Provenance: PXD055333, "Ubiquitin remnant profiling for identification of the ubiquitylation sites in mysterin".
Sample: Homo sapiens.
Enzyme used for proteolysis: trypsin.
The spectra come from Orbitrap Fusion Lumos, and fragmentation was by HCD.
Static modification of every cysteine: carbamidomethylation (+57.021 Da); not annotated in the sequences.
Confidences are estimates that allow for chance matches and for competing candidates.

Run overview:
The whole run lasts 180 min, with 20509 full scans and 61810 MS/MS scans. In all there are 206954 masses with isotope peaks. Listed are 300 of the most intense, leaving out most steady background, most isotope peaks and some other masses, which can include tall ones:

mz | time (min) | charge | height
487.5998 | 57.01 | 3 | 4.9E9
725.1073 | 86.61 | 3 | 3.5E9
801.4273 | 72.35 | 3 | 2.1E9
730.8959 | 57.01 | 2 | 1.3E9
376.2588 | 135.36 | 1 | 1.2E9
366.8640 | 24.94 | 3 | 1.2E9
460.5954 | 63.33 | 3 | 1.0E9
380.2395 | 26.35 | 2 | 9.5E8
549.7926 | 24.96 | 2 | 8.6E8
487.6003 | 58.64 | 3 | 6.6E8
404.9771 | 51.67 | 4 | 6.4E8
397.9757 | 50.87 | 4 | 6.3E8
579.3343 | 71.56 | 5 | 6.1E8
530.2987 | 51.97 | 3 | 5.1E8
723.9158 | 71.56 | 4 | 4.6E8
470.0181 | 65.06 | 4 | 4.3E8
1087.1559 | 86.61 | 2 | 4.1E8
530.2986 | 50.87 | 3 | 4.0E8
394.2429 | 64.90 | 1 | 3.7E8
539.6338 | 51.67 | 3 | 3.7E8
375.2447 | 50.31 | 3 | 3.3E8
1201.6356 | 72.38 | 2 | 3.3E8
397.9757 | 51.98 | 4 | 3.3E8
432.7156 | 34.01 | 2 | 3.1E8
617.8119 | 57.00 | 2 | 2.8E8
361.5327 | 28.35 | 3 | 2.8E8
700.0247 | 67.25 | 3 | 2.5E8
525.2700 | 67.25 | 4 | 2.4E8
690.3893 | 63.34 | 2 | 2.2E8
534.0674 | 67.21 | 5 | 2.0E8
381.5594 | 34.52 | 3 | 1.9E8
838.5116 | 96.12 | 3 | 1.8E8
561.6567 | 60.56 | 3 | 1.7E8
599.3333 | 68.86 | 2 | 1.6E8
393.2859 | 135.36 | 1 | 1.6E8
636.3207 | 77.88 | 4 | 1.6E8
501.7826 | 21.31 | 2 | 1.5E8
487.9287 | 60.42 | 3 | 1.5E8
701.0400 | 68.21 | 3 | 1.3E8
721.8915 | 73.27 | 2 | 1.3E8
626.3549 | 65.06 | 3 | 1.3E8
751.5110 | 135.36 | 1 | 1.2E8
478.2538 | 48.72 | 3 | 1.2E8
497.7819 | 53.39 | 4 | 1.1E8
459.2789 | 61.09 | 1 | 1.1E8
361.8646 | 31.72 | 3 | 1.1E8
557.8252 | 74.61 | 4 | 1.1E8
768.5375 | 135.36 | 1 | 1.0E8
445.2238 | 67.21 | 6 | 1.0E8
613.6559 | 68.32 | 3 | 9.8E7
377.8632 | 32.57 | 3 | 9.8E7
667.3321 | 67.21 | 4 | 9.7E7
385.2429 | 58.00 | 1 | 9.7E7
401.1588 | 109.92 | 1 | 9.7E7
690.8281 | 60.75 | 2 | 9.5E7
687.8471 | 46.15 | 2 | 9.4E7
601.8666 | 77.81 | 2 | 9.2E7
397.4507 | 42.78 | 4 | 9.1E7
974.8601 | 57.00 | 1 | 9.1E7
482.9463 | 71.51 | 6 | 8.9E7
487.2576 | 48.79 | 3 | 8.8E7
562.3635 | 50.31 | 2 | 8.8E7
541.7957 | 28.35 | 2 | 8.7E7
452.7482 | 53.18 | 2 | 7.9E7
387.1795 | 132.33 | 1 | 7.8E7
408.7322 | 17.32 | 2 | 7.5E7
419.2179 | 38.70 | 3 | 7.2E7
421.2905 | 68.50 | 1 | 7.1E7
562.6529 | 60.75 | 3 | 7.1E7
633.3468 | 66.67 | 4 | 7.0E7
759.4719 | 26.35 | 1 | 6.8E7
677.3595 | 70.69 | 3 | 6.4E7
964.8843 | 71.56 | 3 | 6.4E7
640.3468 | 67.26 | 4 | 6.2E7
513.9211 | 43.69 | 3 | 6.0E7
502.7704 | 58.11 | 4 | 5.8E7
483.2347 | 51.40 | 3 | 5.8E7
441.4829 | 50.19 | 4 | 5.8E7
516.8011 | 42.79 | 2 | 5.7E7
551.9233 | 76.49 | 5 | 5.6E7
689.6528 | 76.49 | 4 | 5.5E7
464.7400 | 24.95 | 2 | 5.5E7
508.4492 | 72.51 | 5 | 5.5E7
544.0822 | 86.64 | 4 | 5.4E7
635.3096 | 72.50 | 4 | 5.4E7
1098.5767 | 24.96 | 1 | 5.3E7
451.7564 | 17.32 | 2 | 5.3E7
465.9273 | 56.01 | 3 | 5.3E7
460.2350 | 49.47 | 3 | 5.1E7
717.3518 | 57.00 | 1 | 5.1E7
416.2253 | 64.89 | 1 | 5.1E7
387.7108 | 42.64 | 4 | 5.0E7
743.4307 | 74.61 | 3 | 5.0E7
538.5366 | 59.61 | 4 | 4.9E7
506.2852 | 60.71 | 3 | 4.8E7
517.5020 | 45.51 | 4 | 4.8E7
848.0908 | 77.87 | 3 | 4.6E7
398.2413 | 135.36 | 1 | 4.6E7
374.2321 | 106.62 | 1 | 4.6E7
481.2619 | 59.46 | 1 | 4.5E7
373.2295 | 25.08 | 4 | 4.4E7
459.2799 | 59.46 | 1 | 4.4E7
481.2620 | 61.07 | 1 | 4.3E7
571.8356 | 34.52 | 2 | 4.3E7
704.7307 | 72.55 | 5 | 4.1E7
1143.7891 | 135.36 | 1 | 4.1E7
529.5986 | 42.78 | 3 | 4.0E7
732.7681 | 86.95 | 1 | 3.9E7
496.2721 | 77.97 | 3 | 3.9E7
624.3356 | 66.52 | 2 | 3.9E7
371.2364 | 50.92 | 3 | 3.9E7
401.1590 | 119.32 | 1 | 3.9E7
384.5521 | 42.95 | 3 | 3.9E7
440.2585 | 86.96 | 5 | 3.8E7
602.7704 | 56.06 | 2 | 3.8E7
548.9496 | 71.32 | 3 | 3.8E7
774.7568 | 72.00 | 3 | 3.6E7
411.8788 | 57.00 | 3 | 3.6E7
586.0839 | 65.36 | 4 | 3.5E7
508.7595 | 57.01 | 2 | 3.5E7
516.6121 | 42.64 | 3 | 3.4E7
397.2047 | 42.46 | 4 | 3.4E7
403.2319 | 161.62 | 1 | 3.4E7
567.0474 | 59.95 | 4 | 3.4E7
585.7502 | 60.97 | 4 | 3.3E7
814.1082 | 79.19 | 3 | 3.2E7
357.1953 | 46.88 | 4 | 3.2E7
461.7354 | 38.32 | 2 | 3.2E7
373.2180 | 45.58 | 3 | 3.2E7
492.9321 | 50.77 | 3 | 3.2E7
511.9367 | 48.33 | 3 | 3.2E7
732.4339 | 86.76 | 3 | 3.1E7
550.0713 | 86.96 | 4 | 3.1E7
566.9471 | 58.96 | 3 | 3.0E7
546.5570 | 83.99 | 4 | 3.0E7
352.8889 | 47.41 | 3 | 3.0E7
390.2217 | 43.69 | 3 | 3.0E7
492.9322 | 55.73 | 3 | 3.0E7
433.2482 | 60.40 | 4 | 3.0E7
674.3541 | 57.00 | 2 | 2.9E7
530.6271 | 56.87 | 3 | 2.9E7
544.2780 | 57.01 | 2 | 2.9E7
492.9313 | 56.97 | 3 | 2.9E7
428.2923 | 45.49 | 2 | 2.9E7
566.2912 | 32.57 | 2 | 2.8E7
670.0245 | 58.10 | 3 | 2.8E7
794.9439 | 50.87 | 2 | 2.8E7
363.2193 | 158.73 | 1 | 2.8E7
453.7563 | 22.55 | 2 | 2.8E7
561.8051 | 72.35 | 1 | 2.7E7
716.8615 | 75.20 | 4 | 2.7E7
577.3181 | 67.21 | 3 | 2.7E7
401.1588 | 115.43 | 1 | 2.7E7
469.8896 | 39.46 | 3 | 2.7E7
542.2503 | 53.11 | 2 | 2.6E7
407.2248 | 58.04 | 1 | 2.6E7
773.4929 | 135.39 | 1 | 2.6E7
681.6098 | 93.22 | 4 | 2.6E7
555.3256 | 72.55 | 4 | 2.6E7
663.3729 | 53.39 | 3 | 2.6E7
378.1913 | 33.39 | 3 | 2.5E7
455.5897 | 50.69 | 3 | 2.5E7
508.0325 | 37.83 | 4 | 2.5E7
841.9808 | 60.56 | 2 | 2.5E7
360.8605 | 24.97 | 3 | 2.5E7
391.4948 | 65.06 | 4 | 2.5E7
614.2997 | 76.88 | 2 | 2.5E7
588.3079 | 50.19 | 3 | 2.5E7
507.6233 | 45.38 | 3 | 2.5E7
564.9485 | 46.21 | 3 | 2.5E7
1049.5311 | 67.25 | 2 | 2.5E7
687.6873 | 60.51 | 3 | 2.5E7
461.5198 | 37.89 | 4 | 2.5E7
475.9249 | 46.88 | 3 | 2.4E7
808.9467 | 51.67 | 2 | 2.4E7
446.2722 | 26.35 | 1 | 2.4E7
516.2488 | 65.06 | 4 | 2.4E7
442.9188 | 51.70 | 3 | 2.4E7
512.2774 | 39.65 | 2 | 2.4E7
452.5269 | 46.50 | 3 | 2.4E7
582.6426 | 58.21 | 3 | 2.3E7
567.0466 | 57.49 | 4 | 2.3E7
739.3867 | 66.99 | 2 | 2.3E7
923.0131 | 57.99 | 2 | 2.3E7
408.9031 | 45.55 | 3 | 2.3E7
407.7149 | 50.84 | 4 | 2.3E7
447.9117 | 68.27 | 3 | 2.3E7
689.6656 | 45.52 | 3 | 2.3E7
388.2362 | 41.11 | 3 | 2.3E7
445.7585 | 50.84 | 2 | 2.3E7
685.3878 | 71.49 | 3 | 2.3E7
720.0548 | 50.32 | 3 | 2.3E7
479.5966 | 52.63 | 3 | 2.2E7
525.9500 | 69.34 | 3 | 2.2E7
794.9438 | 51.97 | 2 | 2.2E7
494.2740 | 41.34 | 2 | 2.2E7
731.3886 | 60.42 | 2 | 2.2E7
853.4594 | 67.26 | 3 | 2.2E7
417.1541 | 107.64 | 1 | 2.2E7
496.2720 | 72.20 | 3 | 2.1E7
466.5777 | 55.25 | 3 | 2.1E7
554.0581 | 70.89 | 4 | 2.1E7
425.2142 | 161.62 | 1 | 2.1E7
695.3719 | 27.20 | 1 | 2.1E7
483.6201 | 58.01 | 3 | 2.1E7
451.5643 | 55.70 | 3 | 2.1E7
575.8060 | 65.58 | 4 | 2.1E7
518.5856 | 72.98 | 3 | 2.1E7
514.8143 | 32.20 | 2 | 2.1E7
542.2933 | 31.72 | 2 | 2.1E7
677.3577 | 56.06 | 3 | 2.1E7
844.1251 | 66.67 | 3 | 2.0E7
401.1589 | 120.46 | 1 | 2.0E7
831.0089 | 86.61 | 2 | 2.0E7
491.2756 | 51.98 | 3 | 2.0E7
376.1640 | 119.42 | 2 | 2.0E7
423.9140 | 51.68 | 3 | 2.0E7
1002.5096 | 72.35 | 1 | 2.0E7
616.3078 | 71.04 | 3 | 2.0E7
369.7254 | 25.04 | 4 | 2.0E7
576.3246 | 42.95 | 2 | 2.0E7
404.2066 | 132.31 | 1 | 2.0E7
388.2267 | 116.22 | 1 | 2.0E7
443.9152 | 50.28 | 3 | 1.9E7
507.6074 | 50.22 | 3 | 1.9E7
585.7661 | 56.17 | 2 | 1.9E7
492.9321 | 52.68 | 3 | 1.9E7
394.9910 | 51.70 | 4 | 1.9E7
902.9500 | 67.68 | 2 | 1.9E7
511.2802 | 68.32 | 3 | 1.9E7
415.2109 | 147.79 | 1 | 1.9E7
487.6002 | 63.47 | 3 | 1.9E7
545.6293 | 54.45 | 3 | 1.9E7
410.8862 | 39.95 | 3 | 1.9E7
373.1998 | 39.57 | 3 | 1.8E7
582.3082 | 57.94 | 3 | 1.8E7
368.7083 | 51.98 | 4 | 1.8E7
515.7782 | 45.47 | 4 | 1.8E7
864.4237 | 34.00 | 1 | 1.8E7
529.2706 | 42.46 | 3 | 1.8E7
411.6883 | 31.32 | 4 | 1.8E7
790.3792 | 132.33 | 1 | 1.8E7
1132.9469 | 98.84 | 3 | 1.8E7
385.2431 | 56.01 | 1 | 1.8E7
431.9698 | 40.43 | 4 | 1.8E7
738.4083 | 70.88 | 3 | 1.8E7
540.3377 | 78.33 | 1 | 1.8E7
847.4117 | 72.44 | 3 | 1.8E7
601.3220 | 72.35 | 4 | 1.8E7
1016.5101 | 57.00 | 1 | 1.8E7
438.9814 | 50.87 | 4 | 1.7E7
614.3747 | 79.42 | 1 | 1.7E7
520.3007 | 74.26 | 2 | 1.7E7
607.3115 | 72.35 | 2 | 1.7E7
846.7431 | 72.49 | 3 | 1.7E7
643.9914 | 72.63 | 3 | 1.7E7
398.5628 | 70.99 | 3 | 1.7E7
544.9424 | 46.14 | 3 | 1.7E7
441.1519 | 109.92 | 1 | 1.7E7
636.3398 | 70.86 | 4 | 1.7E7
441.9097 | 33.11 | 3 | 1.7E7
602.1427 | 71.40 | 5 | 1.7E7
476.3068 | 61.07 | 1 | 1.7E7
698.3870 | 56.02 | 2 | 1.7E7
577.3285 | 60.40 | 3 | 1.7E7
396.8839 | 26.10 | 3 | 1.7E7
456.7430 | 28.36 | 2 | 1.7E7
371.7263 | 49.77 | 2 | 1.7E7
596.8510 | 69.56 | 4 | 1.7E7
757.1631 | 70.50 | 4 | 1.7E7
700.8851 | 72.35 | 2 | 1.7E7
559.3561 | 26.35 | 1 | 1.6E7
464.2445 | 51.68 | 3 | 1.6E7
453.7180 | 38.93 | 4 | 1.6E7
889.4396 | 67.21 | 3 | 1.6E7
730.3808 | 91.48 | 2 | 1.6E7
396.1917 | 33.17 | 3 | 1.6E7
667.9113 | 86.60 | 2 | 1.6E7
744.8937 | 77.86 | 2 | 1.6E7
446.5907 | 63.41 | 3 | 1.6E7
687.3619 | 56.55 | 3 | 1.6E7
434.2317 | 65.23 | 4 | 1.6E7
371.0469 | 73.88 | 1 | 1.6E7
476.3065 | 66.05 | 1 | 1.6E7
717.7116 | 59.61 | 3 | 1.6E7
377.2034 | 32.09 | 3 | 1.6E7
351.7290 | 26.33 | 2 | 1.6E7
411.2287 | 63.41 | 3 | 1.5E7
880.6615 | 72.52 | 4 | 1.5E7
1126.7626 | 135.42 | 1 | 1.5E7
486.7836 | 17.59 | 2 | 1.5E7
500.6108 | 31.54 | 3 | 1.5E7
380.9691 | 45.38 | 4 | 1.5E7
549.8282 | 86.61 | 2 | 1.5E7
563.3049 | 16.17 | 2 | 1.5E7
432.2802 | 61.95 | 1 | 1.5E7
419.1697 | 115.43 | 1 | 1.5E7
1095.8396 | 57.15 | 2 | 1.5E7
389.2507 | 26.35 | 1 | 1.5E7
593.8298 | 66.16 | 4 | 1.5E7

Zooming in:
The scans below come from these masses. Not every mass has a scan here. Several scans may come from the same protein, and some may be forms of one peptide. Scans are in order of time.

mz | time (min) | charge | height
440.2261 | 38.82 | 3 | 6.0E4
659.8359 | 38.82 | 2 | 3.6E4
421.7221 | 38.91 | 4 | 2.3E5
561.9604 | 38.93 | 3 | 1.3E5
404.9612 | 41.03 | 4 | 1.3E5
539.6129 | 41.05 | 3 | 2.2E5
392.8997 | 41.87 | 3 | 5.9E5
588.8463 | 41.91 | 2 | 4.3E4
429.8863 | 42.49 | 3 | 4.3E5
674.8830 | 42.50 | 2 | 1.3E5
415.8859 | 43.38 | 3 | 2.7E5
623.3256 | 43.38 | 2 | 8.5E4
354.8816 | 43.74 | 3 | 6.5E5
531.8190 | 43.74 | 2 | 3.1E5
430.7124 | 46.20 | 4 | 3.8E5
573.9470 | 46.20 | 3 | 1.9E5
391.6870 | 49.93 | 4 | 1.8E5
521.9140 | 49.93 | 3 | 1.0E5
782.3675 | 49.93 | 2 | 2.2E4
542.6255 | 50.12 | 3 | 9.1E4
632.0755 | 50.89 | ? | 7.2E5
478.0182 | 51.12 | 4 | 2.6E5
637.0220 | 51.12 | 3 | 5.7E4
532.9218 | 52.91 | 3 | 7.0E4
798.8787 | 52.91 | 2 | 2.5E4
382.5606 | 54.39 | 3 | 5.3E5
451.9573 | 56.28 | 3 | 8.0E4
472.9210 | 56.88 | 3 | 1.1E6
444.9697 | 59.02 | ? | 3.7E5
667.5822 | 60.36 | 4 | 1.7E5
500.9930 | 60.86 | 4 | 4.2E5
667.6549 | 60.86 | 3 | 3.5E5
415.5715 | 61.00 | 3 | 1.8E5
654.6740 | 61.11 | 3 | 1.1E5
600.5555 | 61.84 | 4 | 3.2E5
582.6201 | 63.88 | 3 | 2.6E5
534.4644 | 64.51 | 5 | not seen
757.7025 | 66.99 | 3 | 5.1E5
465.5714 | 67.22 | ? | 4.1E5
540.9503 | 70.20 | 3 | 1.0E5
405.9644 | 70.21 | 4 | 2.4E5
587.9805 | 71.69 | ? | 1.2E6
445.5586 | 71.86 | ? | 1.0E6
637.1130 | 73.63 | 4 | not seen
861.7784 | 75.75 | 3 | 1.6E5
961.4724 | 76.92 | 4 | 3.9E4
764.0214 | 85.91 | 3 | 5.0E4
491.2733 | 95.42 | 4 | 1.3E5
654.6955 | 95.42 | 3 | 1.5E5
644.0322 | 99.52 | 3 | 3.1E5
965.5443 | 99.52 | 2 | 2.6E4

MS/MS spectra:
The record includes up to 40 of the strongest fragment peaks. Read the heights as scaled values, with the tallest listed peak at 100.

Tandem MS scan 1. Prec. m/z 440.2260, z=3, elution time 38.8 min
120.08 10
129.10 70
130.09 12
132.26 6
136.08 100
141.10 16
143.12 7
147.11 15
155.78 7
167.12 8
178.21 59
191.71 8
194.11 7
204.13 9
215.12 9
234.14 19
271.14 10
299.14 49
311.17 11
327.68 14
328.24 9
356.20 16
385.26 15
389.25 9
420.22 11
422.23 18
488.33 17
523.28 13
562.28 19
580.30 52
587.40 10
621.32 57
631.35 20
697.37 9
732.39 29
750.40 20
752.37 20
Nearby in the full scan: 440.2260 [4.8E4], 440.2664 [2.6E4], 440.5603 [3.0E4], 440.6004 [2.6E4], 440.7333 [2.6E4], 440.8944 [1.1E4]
Annotation: y1-H2O at 129.10; y1-NH3 at 130.09; imm. Y at 136.08; y1 at 147.11; y2 at 234.14; a2 at 299.14; y4 at 422.23; y5 at 523.28; y6-H2O at 562.28; y6 at 580.30; y8-H2O at 732.39; y8 at 750.40
Rank 1: YYK(+114.04)GLGTSTSK
Est. probability: 99%
Other candidates: none found
From: DNA topoisomerase 2-alpha (TOP2A, P11388)

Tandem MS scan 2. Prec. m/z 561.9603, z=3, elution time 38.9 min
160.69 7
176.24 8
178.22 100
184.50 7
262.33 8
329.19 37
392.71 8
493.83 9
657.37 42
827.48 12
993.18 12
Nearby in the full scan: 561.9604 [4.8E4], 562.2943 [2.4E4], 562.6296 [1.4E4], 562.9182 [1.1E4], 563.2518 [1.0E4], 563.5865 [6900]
Annotation: y6++ at 329.19; y6 at 657.37; y8 at 827.48
Rank 1: EKQDEQVGLPGK(+114.04)GGK
Est. probability: 45%
Other candidates: EKQDEQVGLPGKGGK(+114.04) (confidence 15%); another sequence or form (confidence 40%)
Localization is not certain.
From: DNA topoisomerase 2-alpha (TOP2A, P11388), if the peptide is right

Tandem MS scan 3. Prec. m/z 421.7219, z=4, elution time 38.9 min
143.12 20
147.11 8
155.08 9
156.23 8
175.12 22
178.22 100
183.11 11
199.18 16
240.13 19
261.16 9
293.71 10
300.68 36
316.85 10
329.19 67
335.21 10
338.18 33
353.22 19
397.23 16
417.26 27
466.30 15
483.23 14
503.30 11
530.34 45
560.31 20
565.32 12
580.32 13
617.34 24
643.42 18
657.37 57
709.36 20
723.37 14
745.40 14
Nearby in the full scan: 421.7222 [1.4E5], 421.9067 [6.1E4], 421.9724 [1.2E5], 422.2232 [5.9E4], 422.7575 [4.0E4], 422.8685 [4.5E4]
Annotation: y1 at 147.11; b2-H2O at 240.13; y3 at 261.16; y6++ at 329.19; b4-H2O at 483.23; y4 at 503.30; y5 at 560.31; y6 at 657.37
Rank 1: EKQDEQVGLPGK(+114.04)GGK
Est. probability: 90%
Other candidates: none found
From: DNA topoisomerase 2-alpha (TOP2A, P11388)

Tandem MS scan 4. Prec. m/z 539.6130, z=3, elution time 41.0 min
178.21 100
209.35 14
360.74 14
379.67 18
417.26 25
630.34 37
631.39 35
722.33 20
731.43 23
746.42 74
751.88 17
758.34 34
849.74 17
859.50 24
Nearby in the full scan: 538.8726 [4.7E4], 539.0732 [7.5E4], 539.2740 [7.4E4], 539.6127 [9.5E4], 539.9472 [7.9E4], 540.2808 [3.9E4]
Annotation: b6++ at 379.67; y2 at 417.26; y4 at 631.39; y5 at 746.42; y11++ at 751.88; b6 at 758.34; y6 at 859.50
Rank 1: NEKEQELDTLK(+114.04)R
Est. probability: 90%
Other candidates: none found
From: DNA topoisomerase 2-alpha (TOP2A, P11388)

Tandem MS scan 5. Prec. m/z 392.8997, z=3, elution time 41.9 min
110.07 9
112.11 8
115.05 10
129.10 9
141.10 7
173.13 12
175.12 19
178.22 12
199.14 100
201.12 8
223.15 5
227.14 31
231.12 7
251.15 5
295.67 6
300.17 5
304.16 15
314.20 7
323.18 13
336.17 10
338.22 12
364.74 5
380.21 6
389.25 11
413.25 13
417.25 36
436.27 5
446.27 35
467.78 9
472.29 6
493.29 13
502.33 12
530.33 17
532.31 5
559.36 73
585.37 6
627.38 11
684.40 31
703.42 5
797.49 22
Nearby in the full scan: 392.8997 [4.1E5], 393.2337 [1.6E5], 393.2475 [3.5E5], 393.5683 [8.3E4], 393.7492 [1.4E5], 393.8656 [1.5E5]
Annotation: imm. H at 110.07; y1 at 175.12; y2 at 304.16; y5++ at 314.20; b2 at 380.21; y3 at 417.25; y8++ at 467.78; b3 at 493.29; y4 at 530.33; y5 at 627.38; y6 at 684.40; y7 at 797.49
Rank 1: K(+114.04)HIGPLLER
Est. probability: 99%
Other candidates: none found
From: Dynein axonemal assembly factor 5 (DNAAF5, Q86Y56)

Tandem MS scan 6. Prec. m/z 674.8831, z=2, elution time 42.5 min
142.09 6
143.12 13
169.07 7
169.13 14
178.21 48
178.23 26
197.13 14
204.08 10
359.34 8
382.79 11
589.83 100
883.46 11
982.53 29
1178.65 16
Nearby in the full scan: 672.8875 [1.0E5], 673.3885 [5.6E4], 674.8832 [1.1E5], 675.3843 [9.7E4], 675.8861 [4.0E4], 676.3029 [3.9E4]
Annotation: a2 at 143.12; int PV-CO at 169.13; int PV at 197.13; y9++ at 589.83; y6 at 883.46; y7 at 982.53; y9 at 1178.65
Rank 1: GIPVVEHK(+114.04)VEK
Est. probability: 75%
Other candidates: GIPVVEHKVEK(+114.04) (confidence 10%)
Localization is not certain.
From: DNA topoisomerase 2-alpha (TOP2A, P11388) (or a close relative)

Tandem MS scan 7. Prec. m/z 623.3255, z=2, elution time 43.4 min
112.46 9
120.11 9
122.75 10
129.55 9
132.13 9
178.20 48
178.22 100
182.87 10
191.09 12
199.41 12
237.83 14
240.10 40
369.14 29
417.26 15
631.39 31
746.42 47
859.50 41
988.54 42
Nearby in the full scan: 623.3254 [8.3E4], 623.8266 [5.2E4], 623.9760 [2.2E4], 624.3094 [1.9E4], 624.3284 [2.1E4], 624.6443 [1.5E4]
Relative to scan 4, the neutral mass is about 371.18 Da lighter. Shared peaks include scan 4's y2, y4, y5 and y6.
Annotation: b2-H2O at 240.10; b3-H2O at 369.14; y2 at 417.26; y4 at 631.39; y5 at 746.42; y6 at 859.50; y7 at 988.54
Rank 1: EQELDTLK(+114.04)R
Est. probability: 99%
Other candidates: none found
From: DNA topoisomerase 2-alpha (TOP2A, P11388)

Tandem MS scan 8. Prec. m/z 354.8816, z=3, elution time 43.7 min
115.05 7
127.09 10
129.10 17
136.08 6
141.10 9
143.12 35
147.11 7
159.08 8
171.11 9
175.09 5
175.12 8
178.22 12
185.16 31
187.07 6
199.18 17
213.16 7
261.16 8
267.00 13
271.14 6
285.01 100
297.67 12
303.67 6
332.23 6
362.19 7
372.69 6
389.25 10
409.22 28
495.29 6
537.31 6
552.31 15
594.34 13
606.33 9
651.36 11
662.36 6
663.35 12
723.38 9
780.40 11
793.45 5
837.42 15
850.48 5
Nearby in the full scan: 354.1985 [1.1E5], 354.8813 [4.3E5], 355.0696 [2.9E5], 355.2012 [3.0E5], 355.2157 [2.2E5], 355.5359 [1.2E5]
Annotation: y1-H2O at 129.10; imm. Y at 136.08; y1 at 147.11; a2 at 185.16; b2 at 213.16; y2 at 389.25; y3 at 552.31; y4-H2O at 662.36; y4-NH3 at 663.35; y5 at 793.45; y6 at 850.48
Rank 1: IVGLQYK(+114.04)K
Est. probability: 98%
Other candidates: none found
From: DNA topoisomerase 2-alpha (TOP2A, P11388) (or a close relative)

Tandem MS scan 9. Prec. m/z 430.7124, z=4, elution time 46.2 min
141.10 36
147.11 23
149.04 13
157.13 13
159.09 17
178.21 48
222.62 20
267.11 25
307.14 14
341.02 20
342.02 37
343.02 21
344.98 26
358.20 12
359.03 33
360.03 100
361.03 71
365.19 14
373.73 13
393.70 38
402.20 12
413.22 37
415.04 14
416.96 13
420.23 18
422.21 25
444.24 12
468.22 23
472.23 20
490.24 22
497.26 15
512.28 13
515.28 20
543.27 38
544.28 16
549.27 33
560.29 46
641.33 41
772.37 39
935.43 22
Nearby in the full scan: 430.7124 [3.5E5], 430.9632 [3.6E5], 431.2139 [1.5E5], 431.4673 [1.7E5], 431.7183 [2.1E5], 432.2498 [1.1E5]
Annotation: y1 at 147.11; imm. W at 159.09; y3 at 413.22; a3 at 444.24; y7++ at 468.22; b3 at 472.23; y4 at 512.28; a4 at 515.28; b4 at 543.27; y5 at 641.33; y6 at 772.37; y7 at 935.43
Rank 1: REWAK(+114.04)YMEVHEK
Est. probability: 99%
Other candidates: none found
From: Tyrosine-protein phosphatase non-receptor type 23 (PTPN23, Q9H3S7)

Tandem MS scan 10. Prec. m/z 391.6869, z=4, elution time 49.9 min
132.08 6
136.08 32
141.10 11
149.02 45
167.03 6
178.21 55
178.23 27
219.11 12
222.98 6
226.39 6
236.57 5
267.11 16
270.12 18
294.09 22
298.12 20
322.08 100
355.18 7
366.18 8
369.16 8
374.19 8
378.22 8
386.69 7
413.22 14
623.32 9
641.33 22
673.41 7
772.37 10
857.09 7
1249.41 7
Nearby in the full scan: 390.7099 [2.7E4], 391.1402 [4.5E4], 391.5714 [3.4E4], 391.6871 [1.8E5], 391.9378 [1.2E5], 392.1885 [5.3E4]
Relative to scan 9, this peptide measures about 156.10 Da lighter. Shared peaks include that scan's y3, y5 and y6.
Annotation: imm. Y at 136.08; b2-H2O at 298.12; int EVH at 366.18; b3-H2O at 369.16; y6++ at 386.69; y3 at 413.22; y5-H2O at 623.32; y5 at 641.33; y6 at 772.37
Rank 1: EWAK(+114.04)YMEVHEK
Est. probability: 90%
Other candidates: none found
From: Tyrosine-protein phosphatase non-receptor type 23 (PTPN23, Q9H3S7)

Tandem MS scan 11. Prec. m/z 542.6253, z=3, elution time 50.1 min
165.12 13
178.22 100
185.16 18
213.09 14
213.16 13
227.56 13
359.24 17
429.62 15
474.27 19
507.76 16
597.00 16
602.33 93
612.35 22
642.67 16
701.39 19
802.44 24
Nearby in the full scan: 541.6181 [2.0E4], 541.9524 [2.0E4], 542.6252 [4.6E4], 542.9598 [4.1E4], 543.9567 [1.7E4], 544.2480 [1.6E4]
Annotation: int PD at 213.09; y3 at 359.24; y4 at 474.27; y9++ at 507.76; y5 at 602.33; b5 at 612.35; y6 at 701.39; y7 at 802.44
Rank 1: LAK(+114.04)GQPDTVQDALR
Est. probability: 90%
Other candidates: none found
From: Tyrosine-protein phosphatase non-receptor type 23 (PTPN23, Q9H3S7)

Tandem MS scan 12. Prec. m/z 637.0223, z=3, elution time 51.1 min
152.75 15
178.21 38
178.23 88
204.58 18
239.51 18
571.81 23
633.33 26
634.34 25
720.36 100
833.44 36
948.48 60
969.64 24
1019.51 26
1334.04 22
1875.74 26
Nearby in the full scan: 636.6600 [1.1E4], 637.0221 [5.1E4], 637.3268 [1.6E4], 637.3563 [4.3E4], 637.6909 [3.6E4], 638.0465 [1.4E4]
Annotation: y4 at 633.33; y5 at 720.36; y6 at 833.44; y7 at 948.48; y8 at 1019.51
Rank 1: KHLLPVTTADLSSK(+114.04)ER
Est. probability: 90%
Other candidates: none found
From: Solute carrier family 35 member E1 (SLC35E1, Q96K37)

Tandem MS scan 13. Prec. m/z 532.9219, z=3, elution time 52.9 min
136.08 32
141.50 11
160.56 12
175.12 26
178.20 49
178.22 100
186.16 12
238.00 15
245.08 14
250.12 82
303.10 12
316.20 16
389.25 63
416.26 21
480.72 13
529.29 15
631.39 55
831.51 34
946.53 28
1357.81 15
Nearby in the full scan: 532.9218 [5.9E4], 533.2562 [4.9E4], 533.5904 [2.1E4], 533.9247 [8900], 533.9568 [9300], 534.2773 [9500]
Annotation: imm. Y at 136.08; y1 at 175.12; int ED at 245.08; a2 at 250.12; y4++ at 316.20; y3 at 389.25; y6++ at 416.26; y8-H2O++ at 529.29; y4 at 631.39; y6 at 831.51; y7 at 946.53
Rank 1: NYEDEDSLK(+114.04)TLR
Est. probability: 90%
Other candidates: none found
From: DNA topoisomerase 2-alpha (TOP2A, P11388)

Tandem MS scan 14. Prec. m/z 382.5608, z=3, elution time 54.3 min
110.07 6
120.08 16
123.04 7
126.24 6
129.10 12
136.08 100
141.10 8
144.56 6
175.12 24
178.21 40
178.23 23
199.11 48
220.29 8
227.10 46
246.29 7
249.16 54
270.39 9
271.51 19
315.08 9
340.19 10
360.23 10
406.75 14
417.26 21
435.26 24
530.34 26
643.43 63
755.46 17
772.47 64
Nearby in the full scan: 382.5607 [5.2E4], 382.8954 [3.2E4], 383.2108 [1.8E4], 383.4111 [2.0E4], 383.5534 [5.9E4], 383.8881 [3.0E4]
Annotation: imm. Y at 136.08; y1 at 175.12; int PE-CO at 199.11; int PE at 227.10; a2 at 249.16; int PEL at 340.19; y2 at 417.26; y6++ at 435.26; y3 at 530.34; y4 at 643.43; y5 at 772.47
Rank 1: IYPELLK(+114.04)R
Est. probability: 99%
Other candidates: none found
From: Dynein axonemal assembly factor 5 (DNAAF5, Q86Y56)

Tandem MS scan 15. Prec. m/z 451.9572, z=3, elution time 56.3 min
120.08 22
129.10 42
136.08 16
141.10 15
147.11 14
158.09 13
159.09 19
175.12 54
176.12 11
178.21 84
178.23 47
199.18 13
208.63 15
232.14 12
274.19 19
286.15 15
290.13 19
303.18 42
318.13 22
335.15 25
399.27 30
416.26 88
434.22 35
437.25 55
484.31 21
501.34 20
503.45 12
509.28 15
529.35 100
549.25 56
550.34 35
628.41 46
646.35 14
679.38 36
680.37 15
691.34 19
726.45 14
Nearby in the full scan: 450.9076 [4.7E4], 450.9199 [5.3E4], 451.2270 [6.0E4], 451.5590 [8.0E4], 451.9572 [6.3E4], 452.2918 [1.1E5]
Annotation: y1-NH3 at 158.09; y1 at 175.12; y1 isotope at 176.12; y3++ at 208.63; y2-NH3 at 286.15; y2 at 303.18; y3 at 416.26; b4 at 484.31; y4 at 529.35; y5 at 628.41; b5 at 726.45
Rank 1: KELIK(+114.04)VLIQR
Est. probability: 99%
Other candidates: none found
From: DNA topoisomerase 2-alpha (TOP2A, P11388)

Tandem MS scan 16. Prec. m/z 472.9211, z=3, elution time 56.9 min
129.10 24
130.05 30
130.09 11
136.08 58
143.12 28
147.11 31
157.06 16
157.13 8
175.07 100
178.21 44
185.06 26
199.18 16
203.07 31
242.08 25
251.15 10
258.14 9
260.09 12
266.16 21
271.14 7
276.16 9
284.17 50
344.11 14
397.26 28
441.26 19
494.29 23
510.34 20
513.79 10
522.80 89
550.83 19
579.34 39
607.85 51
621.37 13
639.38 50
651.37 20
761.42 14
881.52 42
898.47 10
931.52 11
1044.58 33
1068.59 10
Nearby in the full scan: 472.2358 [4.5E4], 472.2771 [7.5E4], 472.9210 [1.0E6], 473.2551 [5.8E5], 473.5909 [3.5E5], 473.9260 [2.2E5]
Annotation: y1-H2O at 129.10; y1-NH3 at 130.09; imm. Y at 136.08; y1 at 147.11; a2 at 175.07; b2-H2O at 185.06; b2 at 203.07; b3-H2O at 242.08; int LH at 251.15; int SGL at 258.14; b3 at 260.09; y2-H2O at 266.16; y2 at 284.17; y3 at 397.26; y6++ at 441.26; y4 at 510.34; y7-H2O++ at 513.79; y7++ at 522.80; y8++ at 579.34; y9++ at 607.85; y5-H2O at 621.37; y5 at 639.38; y10++ at 651.37; y6 at 881.52; y7 at 1044.58
Rank 1: DSGLYK(+114.04)ELLHK
Est. probability: 99%
Other candidates: none found
From: Sodium-dependent phosphate transporter 1 (SLC20A1, Q8WUM9)

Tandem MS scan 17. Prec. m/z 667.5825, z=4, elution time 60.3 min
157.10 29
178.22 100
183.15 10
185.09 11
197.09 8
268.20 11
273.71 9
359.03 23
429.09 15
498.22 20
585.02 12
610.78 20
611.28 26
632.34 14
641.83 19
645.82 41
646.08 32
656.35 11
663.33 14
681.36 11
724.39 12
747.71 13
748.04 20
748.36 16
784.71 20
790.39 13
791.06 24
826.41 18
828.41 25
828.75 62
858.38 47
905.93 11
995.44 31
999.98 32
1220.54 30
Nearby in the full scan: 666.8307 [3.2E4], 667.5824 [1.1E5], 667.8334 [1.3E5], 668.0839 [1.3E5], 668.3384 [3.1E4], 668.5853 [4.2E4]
Annotation: a2 at 157.10; b2 at 185.09; y8++ at 498.22; y10++ at 610.78; y10++ isotope at 611.28; y21++++ at 645.82; y21++++ isotope at 646.08; precursor-NH3++++ at 663.33; b12++ at 724.39; y18+++ at 747.71; y18+++ isotope at 748.04; y20+++ at 828.41; y20+++ isotope at 828.75; y7 at 858.38; y8 at 995.44; y17++ at 999.98; y10 at 1220.54
Rank 1: SPLEK(+114.04)PHNGLLFPQHGDYQYGR
Est. probability: 90%
Other candidates: none found
From: Solute carrier family 35 member E1 (SLC35E1, Q96K37)

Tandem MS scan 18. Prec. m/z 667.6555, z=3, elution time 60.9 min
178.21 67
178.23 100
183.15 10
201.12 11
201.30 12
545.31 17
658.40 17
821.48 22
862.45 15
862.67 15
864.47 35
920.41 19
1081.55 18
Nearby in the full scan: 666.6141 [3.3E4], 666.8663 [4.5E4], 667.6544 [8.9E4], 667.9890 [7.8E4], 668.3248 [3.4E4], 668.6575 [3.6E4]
Annotation: y3 at 545.31; y4 at 658.40; b7 at 920.41; y7 at 1081.55
Rank 1: ERYDNLEMEYLQK(+114.04)R
Est. probability: 90%
Other candidates: none found
From: Nuclear pore complex protein Nup133 (NUP133, Q8WUM0)

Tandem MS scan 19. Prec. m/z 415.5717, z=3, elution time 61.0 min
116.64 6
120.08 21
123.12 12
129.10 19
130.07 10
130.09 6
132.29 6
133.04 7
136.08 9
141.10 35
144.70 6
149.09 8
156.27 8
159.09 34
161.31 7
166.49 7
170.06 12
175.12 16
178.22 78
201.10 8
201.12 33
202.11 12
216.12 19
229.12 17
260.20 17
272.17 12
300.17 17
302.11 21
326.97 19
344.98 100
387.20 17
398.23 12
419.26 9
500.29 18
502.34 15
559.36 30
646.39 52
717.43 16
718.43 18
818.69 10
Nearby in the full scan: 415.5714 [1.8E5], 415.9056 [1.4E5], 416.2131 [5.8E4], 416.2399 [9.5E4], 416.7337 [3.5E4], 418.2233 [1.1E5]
Annotation: y1-H2O at 129.10; y1-NH3 at 130.09; imm. W at 159.09; y2 at 260.20; a2 at 272.17; b2 at 300.17; a3 at 387.20; y3 at 502.34; y4 at 559.36; y5 at 646.39; y6 at 717.43
Rank 1: IWDLASGK(+114.04)LK
Est. probability: 99%
Other candidates: none found
From: Pleiotropic regulator 1 (PLRG1, O43660)

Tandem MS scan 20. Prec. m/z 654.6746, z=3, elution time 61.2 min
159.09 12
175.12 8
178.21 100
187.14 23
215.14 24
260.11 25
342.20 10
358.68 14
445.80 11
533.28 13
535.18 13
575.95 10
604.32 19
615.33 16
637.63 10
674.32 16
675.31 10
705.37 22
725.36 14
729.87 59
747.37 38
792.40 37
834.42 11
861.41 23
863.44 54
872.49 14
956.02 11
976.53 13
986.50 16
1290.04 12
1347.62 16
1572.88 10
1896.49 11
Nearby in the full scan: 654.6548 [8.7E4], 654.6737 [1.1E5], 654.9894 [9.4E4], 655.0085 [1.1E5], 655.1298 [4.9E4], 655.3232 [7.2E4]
Annotation: y1 at 175.12; a2 at 187.14; b2 at 215.14; y4 at 533.28; y5 at 604.32; y6 at 705.37; y7 at 792.40; y8 at 863.44; y9 at 976.53; b8 at 986.50
Rank 1: TLK(+114.04)AQNSELASTANMLR
Est. probability: 99%
Other candidates: none found
From: Transcription factor Jun (JUN, P05412)

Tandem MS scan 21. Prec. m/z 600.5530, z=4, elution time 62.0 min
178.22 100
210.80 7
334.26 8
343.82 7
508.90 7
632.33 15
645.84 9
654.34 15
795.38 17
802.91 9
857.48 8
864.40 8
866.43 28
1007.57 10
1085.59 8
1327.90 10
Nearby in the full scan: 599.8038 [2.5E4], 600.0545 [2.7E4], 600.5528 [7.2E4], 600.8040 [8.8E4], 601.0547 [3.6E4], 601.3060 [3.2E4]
Annotation: y5 at 632.33; b10++ at 654.34; y6 at 795.38; b13++ at 802.91; y7 at 866.43; b7 at 1007.57
Rank 1: KFVLK(+114.04)NYGENPEAYNEELK
Est. probability: 65%
Other candidates: K(+114.04)FVLKNYGENPEAYNEELK (confidence 25%)
Localization is not certain.
From: Tyrosine-protein phosphatase non-receptor type 23 (PTPN23, Q9H3S7)

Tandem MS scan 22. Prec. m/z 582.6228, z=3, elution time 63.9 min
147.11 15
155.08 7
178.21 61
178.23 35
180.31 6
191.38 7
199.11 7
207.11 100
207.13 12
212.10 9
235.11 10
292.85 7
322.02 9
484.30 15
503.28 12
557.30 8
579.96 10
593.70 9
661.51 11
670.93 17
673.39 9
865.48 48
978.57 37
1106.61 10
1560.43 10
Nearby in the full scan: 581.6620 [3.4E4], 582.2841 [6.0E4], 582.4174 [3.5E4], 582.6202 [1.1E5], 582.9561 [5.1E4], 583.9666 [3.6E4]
Annotation: y1 at 147.11; a2 at 207.11; b2 at 235.11; y6 at 865.48; y7 at 978.57; y8 at 1106.61
Rank 1: SFGSTCQLSEK(+114.04)FIK
Est. probability: 90%
Other candidates: none found
From: DNA topoisomerase 2-alpha (TOP2A, P11388)

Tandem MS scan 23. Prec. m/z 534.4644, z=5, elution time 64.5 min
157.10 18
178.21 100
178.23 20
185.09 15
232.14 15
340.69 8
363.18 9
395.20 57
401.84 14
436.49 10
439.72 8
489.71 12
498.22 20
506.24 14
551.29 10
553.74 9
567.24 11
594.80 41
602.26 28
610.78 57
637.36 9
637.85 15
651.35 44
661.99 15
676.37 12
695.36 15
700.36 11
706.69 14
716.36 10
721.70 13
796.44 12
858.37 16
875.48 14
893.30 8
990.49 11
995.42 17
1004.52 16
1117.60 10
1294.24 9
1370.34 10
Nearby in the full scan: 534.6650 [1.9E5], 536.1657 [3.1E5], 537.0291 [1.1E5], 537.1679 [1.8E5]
Compared with scan 17, the neutral mass is about 0.98 Da heavier. Shared peaks include scan 17's b2, y7, y8, y8++ and y10++.
Annotation: a2 at 157.10; b2 at 185.09; y2 at 232.14; int PQH at 363.18; y3 at 395.20; y8-NH3++ at 489.71; y8++ at 498.22; y4-NH3 at 506.24; y9-NH3++ at 553.74; b10++ at 594.80; y10-NH3++ at 602.26; y10++ at 610.78; b11++ at 651.35; b12-NH3++ at 716.36; y7 at 858.37; y8 at 995.42
Rank 1: SPLEK(+114.04)PHN(+0.98)GLLFPQHGDYQYGR
Est. probability: 80%
Other candidates: another sequence or form (confidence 20%)
From: Solute carrier family 35 member E1 (SLC35E1, Q96K37), if the peptide is right

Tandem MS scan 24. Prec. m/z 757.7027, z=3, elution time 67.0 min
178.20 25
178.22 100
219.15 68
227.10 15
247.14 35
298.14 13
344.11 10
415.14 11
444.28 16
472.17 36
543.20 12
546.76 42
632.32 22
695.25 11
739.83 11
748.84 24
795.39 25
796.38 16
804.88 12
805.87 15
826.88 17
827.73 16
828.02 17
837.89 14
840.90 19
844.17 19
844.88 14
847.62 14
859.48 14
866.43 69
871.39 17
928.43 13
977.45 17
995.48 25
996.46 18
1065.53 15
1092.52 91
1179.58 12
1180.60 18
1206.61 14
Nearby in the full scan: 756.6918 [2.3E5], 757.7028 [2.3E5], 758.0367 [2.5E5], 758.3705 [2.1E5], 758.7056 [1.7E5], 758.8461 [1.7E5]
Annotation: a2 at 219.15; int PE at 227.10; b2 at 247.14; int PEA at 298.14; y9++ at 546.76; y5 at 632.32; y6 at 795.39; y7 at 866.43; y8-H2O at 977.45; y8 at 995.48; b8 at 1065.53; y9 at 1092.52; b9 at 1179.58
Rank 1: FVLK(+114.04)NYGENPEAYNEELK
Est. probability: 90%
Other candidates: none found
From: Tyrosine-protein phosphatase non-receptor type 23 (PTPN23, Q9H3S7)

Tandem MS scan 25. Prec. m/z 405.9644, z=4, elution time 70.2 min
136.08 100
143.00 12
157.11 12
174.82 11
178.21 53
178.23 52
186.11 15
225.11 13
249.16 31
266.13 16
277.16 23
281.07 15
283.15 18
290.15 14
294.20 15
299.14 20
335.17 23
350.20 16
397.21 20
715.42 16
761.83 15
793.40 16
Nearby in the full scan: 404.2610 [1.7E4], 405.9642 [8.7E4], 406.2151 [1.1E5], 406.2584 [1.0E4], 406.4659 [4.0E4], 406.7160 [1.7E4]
Annotation: imm. Y at 136.08; a2 at 249.16; b2 at 277.16; y3 at 335.17; y7++ at 397.21
Rank 1: IYYFAAVAHLHMGK
Est. probability: 60%
Other candidates: another sequence or form (confidence 40%)
From: Tyrosine-protein phosphatase non-receptor type 23 (PTPN23, Q9H3S7), if the peptide is right

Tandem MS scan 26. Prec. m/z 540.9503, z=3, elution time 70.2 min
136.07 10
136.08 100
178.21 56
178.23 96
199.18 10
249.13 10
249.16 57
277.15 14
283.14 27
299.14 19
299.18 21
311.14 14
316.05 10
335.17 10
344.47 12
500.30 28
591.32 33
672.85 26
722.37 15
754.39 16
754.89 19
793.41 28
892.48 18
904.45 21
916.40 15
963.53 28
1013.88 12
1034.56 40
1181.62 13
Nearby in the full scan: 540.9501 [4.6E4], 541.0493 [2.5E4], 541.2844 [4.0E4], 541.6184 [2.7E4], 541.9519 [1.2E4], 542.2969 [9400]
Annotation: imm. Y at 136.08; a2 at 249.16; b2 at 277.15; int YF-CO at 283.14; int YF at 311.14; y3 at 335.17; y11++ at 591.32; y12++ at 672.85; y6 at 722.37; y13++ at 754.39; y13++ isotope at 754.89; y7 at 793.41; y8 at 892.48; y9 at 963.53; y10 at 1034.56; y11 at 1181.62
Rank 1: IYYFAAVAHLHMGK
Est. probability: 99%
Other candidates: none found
From: Tyrosine-protein phosphatase non-receptor type 23 (PTPN23, Q9H3S7)

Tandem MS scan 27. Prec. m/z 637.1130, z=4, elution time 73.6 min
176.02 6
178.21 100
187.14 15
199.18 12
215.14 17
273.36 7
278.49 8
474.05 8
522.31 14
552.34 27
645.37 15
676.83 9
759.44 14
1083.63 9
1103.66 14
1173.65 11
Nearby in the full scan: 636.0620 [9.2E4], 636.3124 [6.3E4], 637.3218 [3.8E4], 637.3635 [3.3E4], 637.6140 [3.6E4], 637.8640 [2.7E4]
Annotation: a2 at 199.18; y4 at 522.31; y10++ at 552.34; y12++ at 645.37; y10 at 1103.66
Rank 1: ILK(+114.04)QSMTLNLADPVGSLKPHLR
Est. probability: 60%
Other candidates: another sequence or form (confidence 40%)
From: Transcription factor Jun (JUN, P05412), if the peptide is right

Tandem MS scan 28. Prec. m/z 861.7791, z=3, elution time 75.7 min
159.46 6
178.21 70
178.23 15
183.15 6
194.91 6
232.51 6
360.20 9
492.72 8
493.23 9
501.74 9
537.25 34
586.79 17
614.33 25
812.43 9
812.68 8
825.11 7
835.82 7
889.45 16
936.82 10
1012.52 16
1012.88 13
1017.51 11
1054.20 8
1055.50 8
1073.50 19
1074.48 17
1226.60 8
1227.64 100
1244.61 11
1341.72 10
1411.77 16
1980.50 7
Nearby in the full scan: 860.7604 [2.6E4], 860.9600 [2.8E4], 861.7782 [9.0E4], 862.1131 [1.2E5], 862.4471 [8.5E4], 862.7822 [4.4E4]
Annotation: y3 at 360.20; y10++ at 614.33; y7 at 889.45; y8 at 1017.51; b11-H2O at 1055.50; b11 at 1073.50; y10 at 1227.64; y12 at 1411.77
Rank 1: MPSESAAQSLAVALPLQTK(+114.04)ADANR
Est. probability: 90%
Other candidates: none found
From: Pleiotropic regulator 1 (PLRG1, O43660)

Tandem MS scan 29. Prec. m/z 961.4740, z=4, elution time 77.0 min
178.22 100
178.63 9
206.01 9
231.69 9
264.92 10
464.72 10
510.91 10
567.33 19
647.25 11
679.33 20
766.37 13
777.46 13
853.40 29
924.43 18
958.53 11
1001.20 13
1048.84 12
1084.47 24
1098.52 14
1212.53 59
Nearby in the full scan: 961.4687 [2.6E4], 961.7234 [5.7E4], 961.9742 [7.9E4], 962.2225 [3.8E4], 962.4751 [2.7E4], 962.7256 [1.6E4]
Annotation: int PQK(+114.04)V at 567.33; b8 at 647.25; y6 at 679.33; y7 at 766.37; int PLPQK(+114.04)V at 777.46; y8 at 853.40; y9 at 924.43; y10 at 1084.47; b13 at 1098.52; y12 at 1212.53
Rank 1: DMAGASGGVAAPLPQK(+114.04)VPPTTAVEATVGACASSSTQSTR
Est. probability: 60%
Other candidates: another sequence or form (confidence 40%)
From: Low-density lipoprotein receptor-related protein 12 (LRP12, Q9Y561), if the peptide is right

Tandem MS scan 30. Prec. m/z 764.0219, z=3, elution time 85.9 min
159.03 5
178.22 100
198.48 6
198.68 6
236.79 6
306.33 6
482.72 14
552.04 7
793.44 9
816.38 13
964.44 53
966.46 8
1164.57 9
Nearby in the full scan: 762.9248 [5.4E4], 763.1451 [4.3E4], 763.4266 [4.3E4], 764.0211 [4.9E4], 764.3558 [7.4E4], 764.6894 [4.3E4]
Annotation: y7++ at 482.72; b6 at 816.38; y7 at 964.44; y9 at 1164.57
Rank 1: NK(+114.04)QEMAFYSLPEFEEWK
Est. probability: 60%
Other candidates: another sequence or form (confidence 40%)
From: DNA topoisomerase 2-alpha (TOP2A, P11388), if the peptide is right

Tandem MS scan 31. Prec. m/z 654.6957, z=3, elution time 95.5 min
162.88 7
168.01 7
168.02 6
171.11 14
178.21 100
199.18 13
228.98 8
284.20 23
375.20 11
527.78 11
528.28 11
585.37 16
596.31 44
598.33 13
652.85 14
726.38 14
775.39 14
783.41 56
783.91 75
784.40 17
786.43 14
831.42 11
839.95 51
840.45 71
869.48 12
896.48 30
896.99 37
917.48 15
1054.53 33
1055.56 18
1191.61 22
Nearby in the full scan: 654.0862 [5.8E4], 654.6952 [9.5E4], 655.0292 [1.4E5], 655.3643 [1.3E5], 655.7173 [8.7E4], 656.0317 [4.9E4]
Annotation: b2 at 171.11; b3 at 284.20; int INF at 375.20; y8++ at 527.78; y5 at 585.37; y9++ at 596.31; y10++ at 652.85; y11++ at 726.38; y12++ at 783.41; y12++ isotope at 783.91; y6-NH3 at 786.43; y13-NH3++ at 831.42; y13++ at 839.95; y13++ isotope at 840.45; y14++ at 896.48; y14++ isotope at 896.99; y7 at 917.48; y8 at 1054.53; y9 at 1191.61
Rank 1: GLLINFIHHNW(+31.99)PSLLR
Est. probability: 90%
Other candidates: none found
From: DNA topoisomerase 2-alpha (TOP2A, P11388)

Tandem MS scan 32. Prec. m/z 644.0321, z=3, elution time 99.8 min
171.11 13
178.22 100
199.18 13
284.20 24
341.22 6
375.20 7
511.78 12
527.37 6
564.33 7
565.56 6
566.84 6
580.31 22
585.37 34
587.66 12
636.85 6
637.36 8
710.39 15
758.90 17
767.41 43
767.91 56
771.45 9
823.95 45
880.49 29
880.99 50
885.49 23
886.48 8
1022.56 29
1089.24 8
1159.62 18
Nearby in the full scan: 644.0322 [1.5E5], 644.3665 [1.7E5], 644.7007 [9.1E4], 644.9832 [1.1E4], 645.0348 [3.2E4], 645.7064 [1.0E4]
Relative to scan 31, this peptide measures about 31.99 Da lighter. Shared peaks include scan 31's b2, b3 and y5. Shifted by that mass, divided by the ion's charge: that scan's y7 to 885.49, y8 to 1022.56, y8++ to 511.78, y10++ to 636.85, y11++ to 710.39.
Annotation: b2 at 171.11; b3 at 284.20; int LIN at 341.22; int INF at 375.20; y8++ at 511.78; b10++ at 580.31; y5 at 585.37; y10++ at 636.85; y10++ isotope at 637.36; y11++ at 710.39; y12-NH3++ at 758.90; y12++ at 767.41; y12++ isotope at 767.91; y6 at 771.45; y13++ at 823.95; y14++ at 880.49; y14++ isotope at 880.99; y7 at 885.49; y8 at 1022.56; b10 at 1159.62
Rank 1: GLLINFIHHNWPSLLR
Est. probability: 99%
Other candidates: none found
From: DNA topoisomerase 2-alpha (TOP2A, P11388)

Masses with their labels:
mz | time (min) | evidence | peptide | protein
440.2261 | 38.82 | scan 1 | YYK(+114.04)GLGTSTSK | TOP2A
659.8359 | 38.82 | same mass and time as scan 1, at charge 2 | YYK(+114.04)GLGTSTSK | TOP2A
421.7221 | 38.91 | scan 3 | EKQDEQVGLPGK(+114.04)GGK | TOP2A
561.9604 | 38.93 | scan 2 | EKQDEQVGLPGK(+114.04)GGK (only a guess) | TOP2A, if the peptide is right
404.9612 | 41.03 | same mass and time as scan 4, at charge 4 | NEKEQELDTLK(+114.04)R | TOP2A
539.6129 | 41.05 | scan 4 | NEKEQELDTLK(+114.04)R | TOP2A
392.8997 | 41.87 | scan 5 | K(+114.04)HIGPLLER | DNAAF5
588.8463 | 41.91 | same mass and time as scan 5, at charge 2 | K(+114.04)HIGPLLER | DNAAF5
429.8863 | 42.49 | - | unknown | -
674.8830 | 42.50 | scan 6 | GIPVVEHK(+114.04)VEK (site uncertain) | TOP2A (or a close relative)
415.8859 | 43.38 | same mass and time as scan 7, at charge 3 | EQELDTLK(+114.04)R | TOP2A
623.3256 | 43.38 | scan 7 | EQELDTLK(+114.04)R | TOP2A
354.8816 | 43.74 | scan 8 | IVGLQYK(+114.04)K | TOP2A (or a close relative)
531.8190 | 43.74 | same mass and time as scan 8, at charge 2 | IVGLQYK(+114.04)K | TOP2A (or a close relative)
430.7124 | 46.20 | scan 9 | REWAK(+114.04)YMEVHEK | PTPN23
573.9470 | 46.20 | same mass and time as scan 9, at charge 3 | REWAK(+114.04)YMEVHEK | PTPN23
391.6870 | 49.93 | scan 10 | EWAK(+114.04)YMEVHEK | PTPN23
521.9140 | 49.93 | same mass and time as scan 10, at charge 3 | EWAK(+114.04)YMEVHEK | PTPN23
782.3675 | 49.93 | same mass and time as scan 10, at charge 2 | EWAK(+114.04)YMEVHEK | PTPN23
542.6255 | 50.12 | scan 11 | LAK(+114.04)GQPDTVQDALR | PTPN23
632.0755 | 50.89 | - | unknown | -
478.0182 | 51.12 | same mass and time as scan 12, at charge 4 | KHLLPVTTADLSSK(+114.04)ER | SLC35E1
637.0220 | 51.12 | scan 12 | KHLLPVTTADLSSK(+114.04)ER | SLC35E1
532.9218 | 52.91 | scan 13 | NYEDEDSLK(+114.04)TLR | TOP2A
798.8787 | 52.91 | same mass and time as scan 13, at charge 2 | NYEDEDSLK(+114.04)TLR | TOP2A
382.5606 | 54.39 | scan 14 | IYPELLK(+114.04)R | DNAAF5
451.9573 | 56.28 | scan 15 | KELIK(+114.04)VLIQR | TOP2A
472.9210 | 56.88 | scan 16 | DSGLYK(+114.04)ELLHK | SLC20A1
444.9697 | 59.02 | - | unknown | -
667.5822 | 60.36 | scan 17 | SPLEK(+114.04)PHNGLLFPQHGDYQYGR | SLC35E1
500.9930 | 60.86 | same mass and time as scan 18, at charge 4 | ERYDNLEMEYLQK(+114.04)R | NUP133
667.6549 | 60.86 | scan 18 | ERYDNLEMEYLQK(+114.04)R | NUP133
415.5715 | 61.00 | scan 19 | IWDLASGK(+114.04)LK | PLRG1
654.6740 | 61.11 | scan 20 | TLK(+114.04)AQNSELASTANMLR | JUN
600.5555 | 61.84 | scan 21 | KFVLK(+114.04)NYGENPEAYNEELK (site uncertain) | PTPN23
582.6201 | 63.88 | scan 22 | SFGSTCQLSEK(+114.04)FIK | TOP2A
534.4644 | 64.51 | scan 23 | SPLEK(+114.04)PHN(+0.98)GLLFPQHGDYQYGR (uncertain) | SLC35E1, if the peptide is right
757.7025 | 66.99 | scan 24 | FVLK(+114.04)NYGENPEAYNEELK | PTPN23
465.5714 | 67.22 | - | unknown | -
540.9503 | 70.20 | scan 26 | IYYFAAVAHLHMGK | PTPN23
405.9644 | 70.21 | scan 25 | IYYFAAVAHLHMGK (uncertain) | PTPN23, if the peptide is right
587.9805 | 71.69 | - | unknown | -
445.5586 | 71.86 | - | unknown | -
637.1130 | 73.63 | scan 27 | ILK(+114.04)QSMTLNLADPVGSLKPHLR (uncertain) | JUN, if the peptide is right
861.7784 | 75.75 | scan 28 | MPSESAAQSLAVALPLQTK(+114.04)ADANR | PLRG1
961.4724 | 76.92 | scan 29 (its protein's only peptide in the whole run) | DMAGASGGVAAPLPQK(+114.04)VPPTTAVEATVGACASSSTQSTR (uncertain) | LRP12, if the peptide is right (rests on one peptide)
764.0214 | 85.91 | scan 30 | NK(+114.04)QEMAFYSLPEFEEWK (uncertain) | TOP2A, if the peptide is right
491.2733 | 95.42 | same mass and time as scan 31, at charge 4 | GLLINFIHHNW(+31.99)PSLLR | TOP2A
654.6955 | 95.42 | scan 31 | GLLINFIHHNW(+31.99)PSLLR | TOP2A
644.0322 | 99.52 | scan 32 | GLLINFIHHNWPSLLR | TOP2A
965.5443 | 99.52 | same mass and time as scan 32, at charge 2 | GLLINFIHHNWPSLLR | TOP2A

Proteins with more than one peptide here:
- Scans 1, 3, 4, 6, 7, 8, 13, 15, 22, 31 and 32: 10 peptides of DNA topoisomerase 2-alpha (TOP2A, P11388). These scans cover residues 124-134, 387-400, 513-532, 551-566, 612-622, 1071-1080, 1149-1160 and 1185-1199 of its 1531 residues. 2 of the peptides could also come from a close relative. Scans 2 and 30 may belong here too.
- Scans 5 and 14: 2 peptides of Dynein axonemal assembly factor 5 (DNAAF5, Q86Y56). These scans cover residues 561-569 and 744-751 of its 855 residues.
- Scans 9, 10, 11, 21, 24 and 26: 6 peptides of Tyrosine-protein phosphatase non-receptor type 23 (PTPN23, Q9H3S7). These scans cover residues 28-46, 245-258, 286-299 and 496-507 of its 1636 residues. Scan 25 may belong here too.
- Scans 12 and 17: 2 peptides of Solute carrier family 35 member E1 (SLC35E1, Q96K37). These scans cover residues 345-360 and 363-384 of its 410 residues. Scan 23 may belong here too.
- Scans 19 and 28: 2 peptides of Pleiotropic regulator 1 (PLRG1, O43660). These scans cover residues 117-140 and 230-239 of its 514 residues.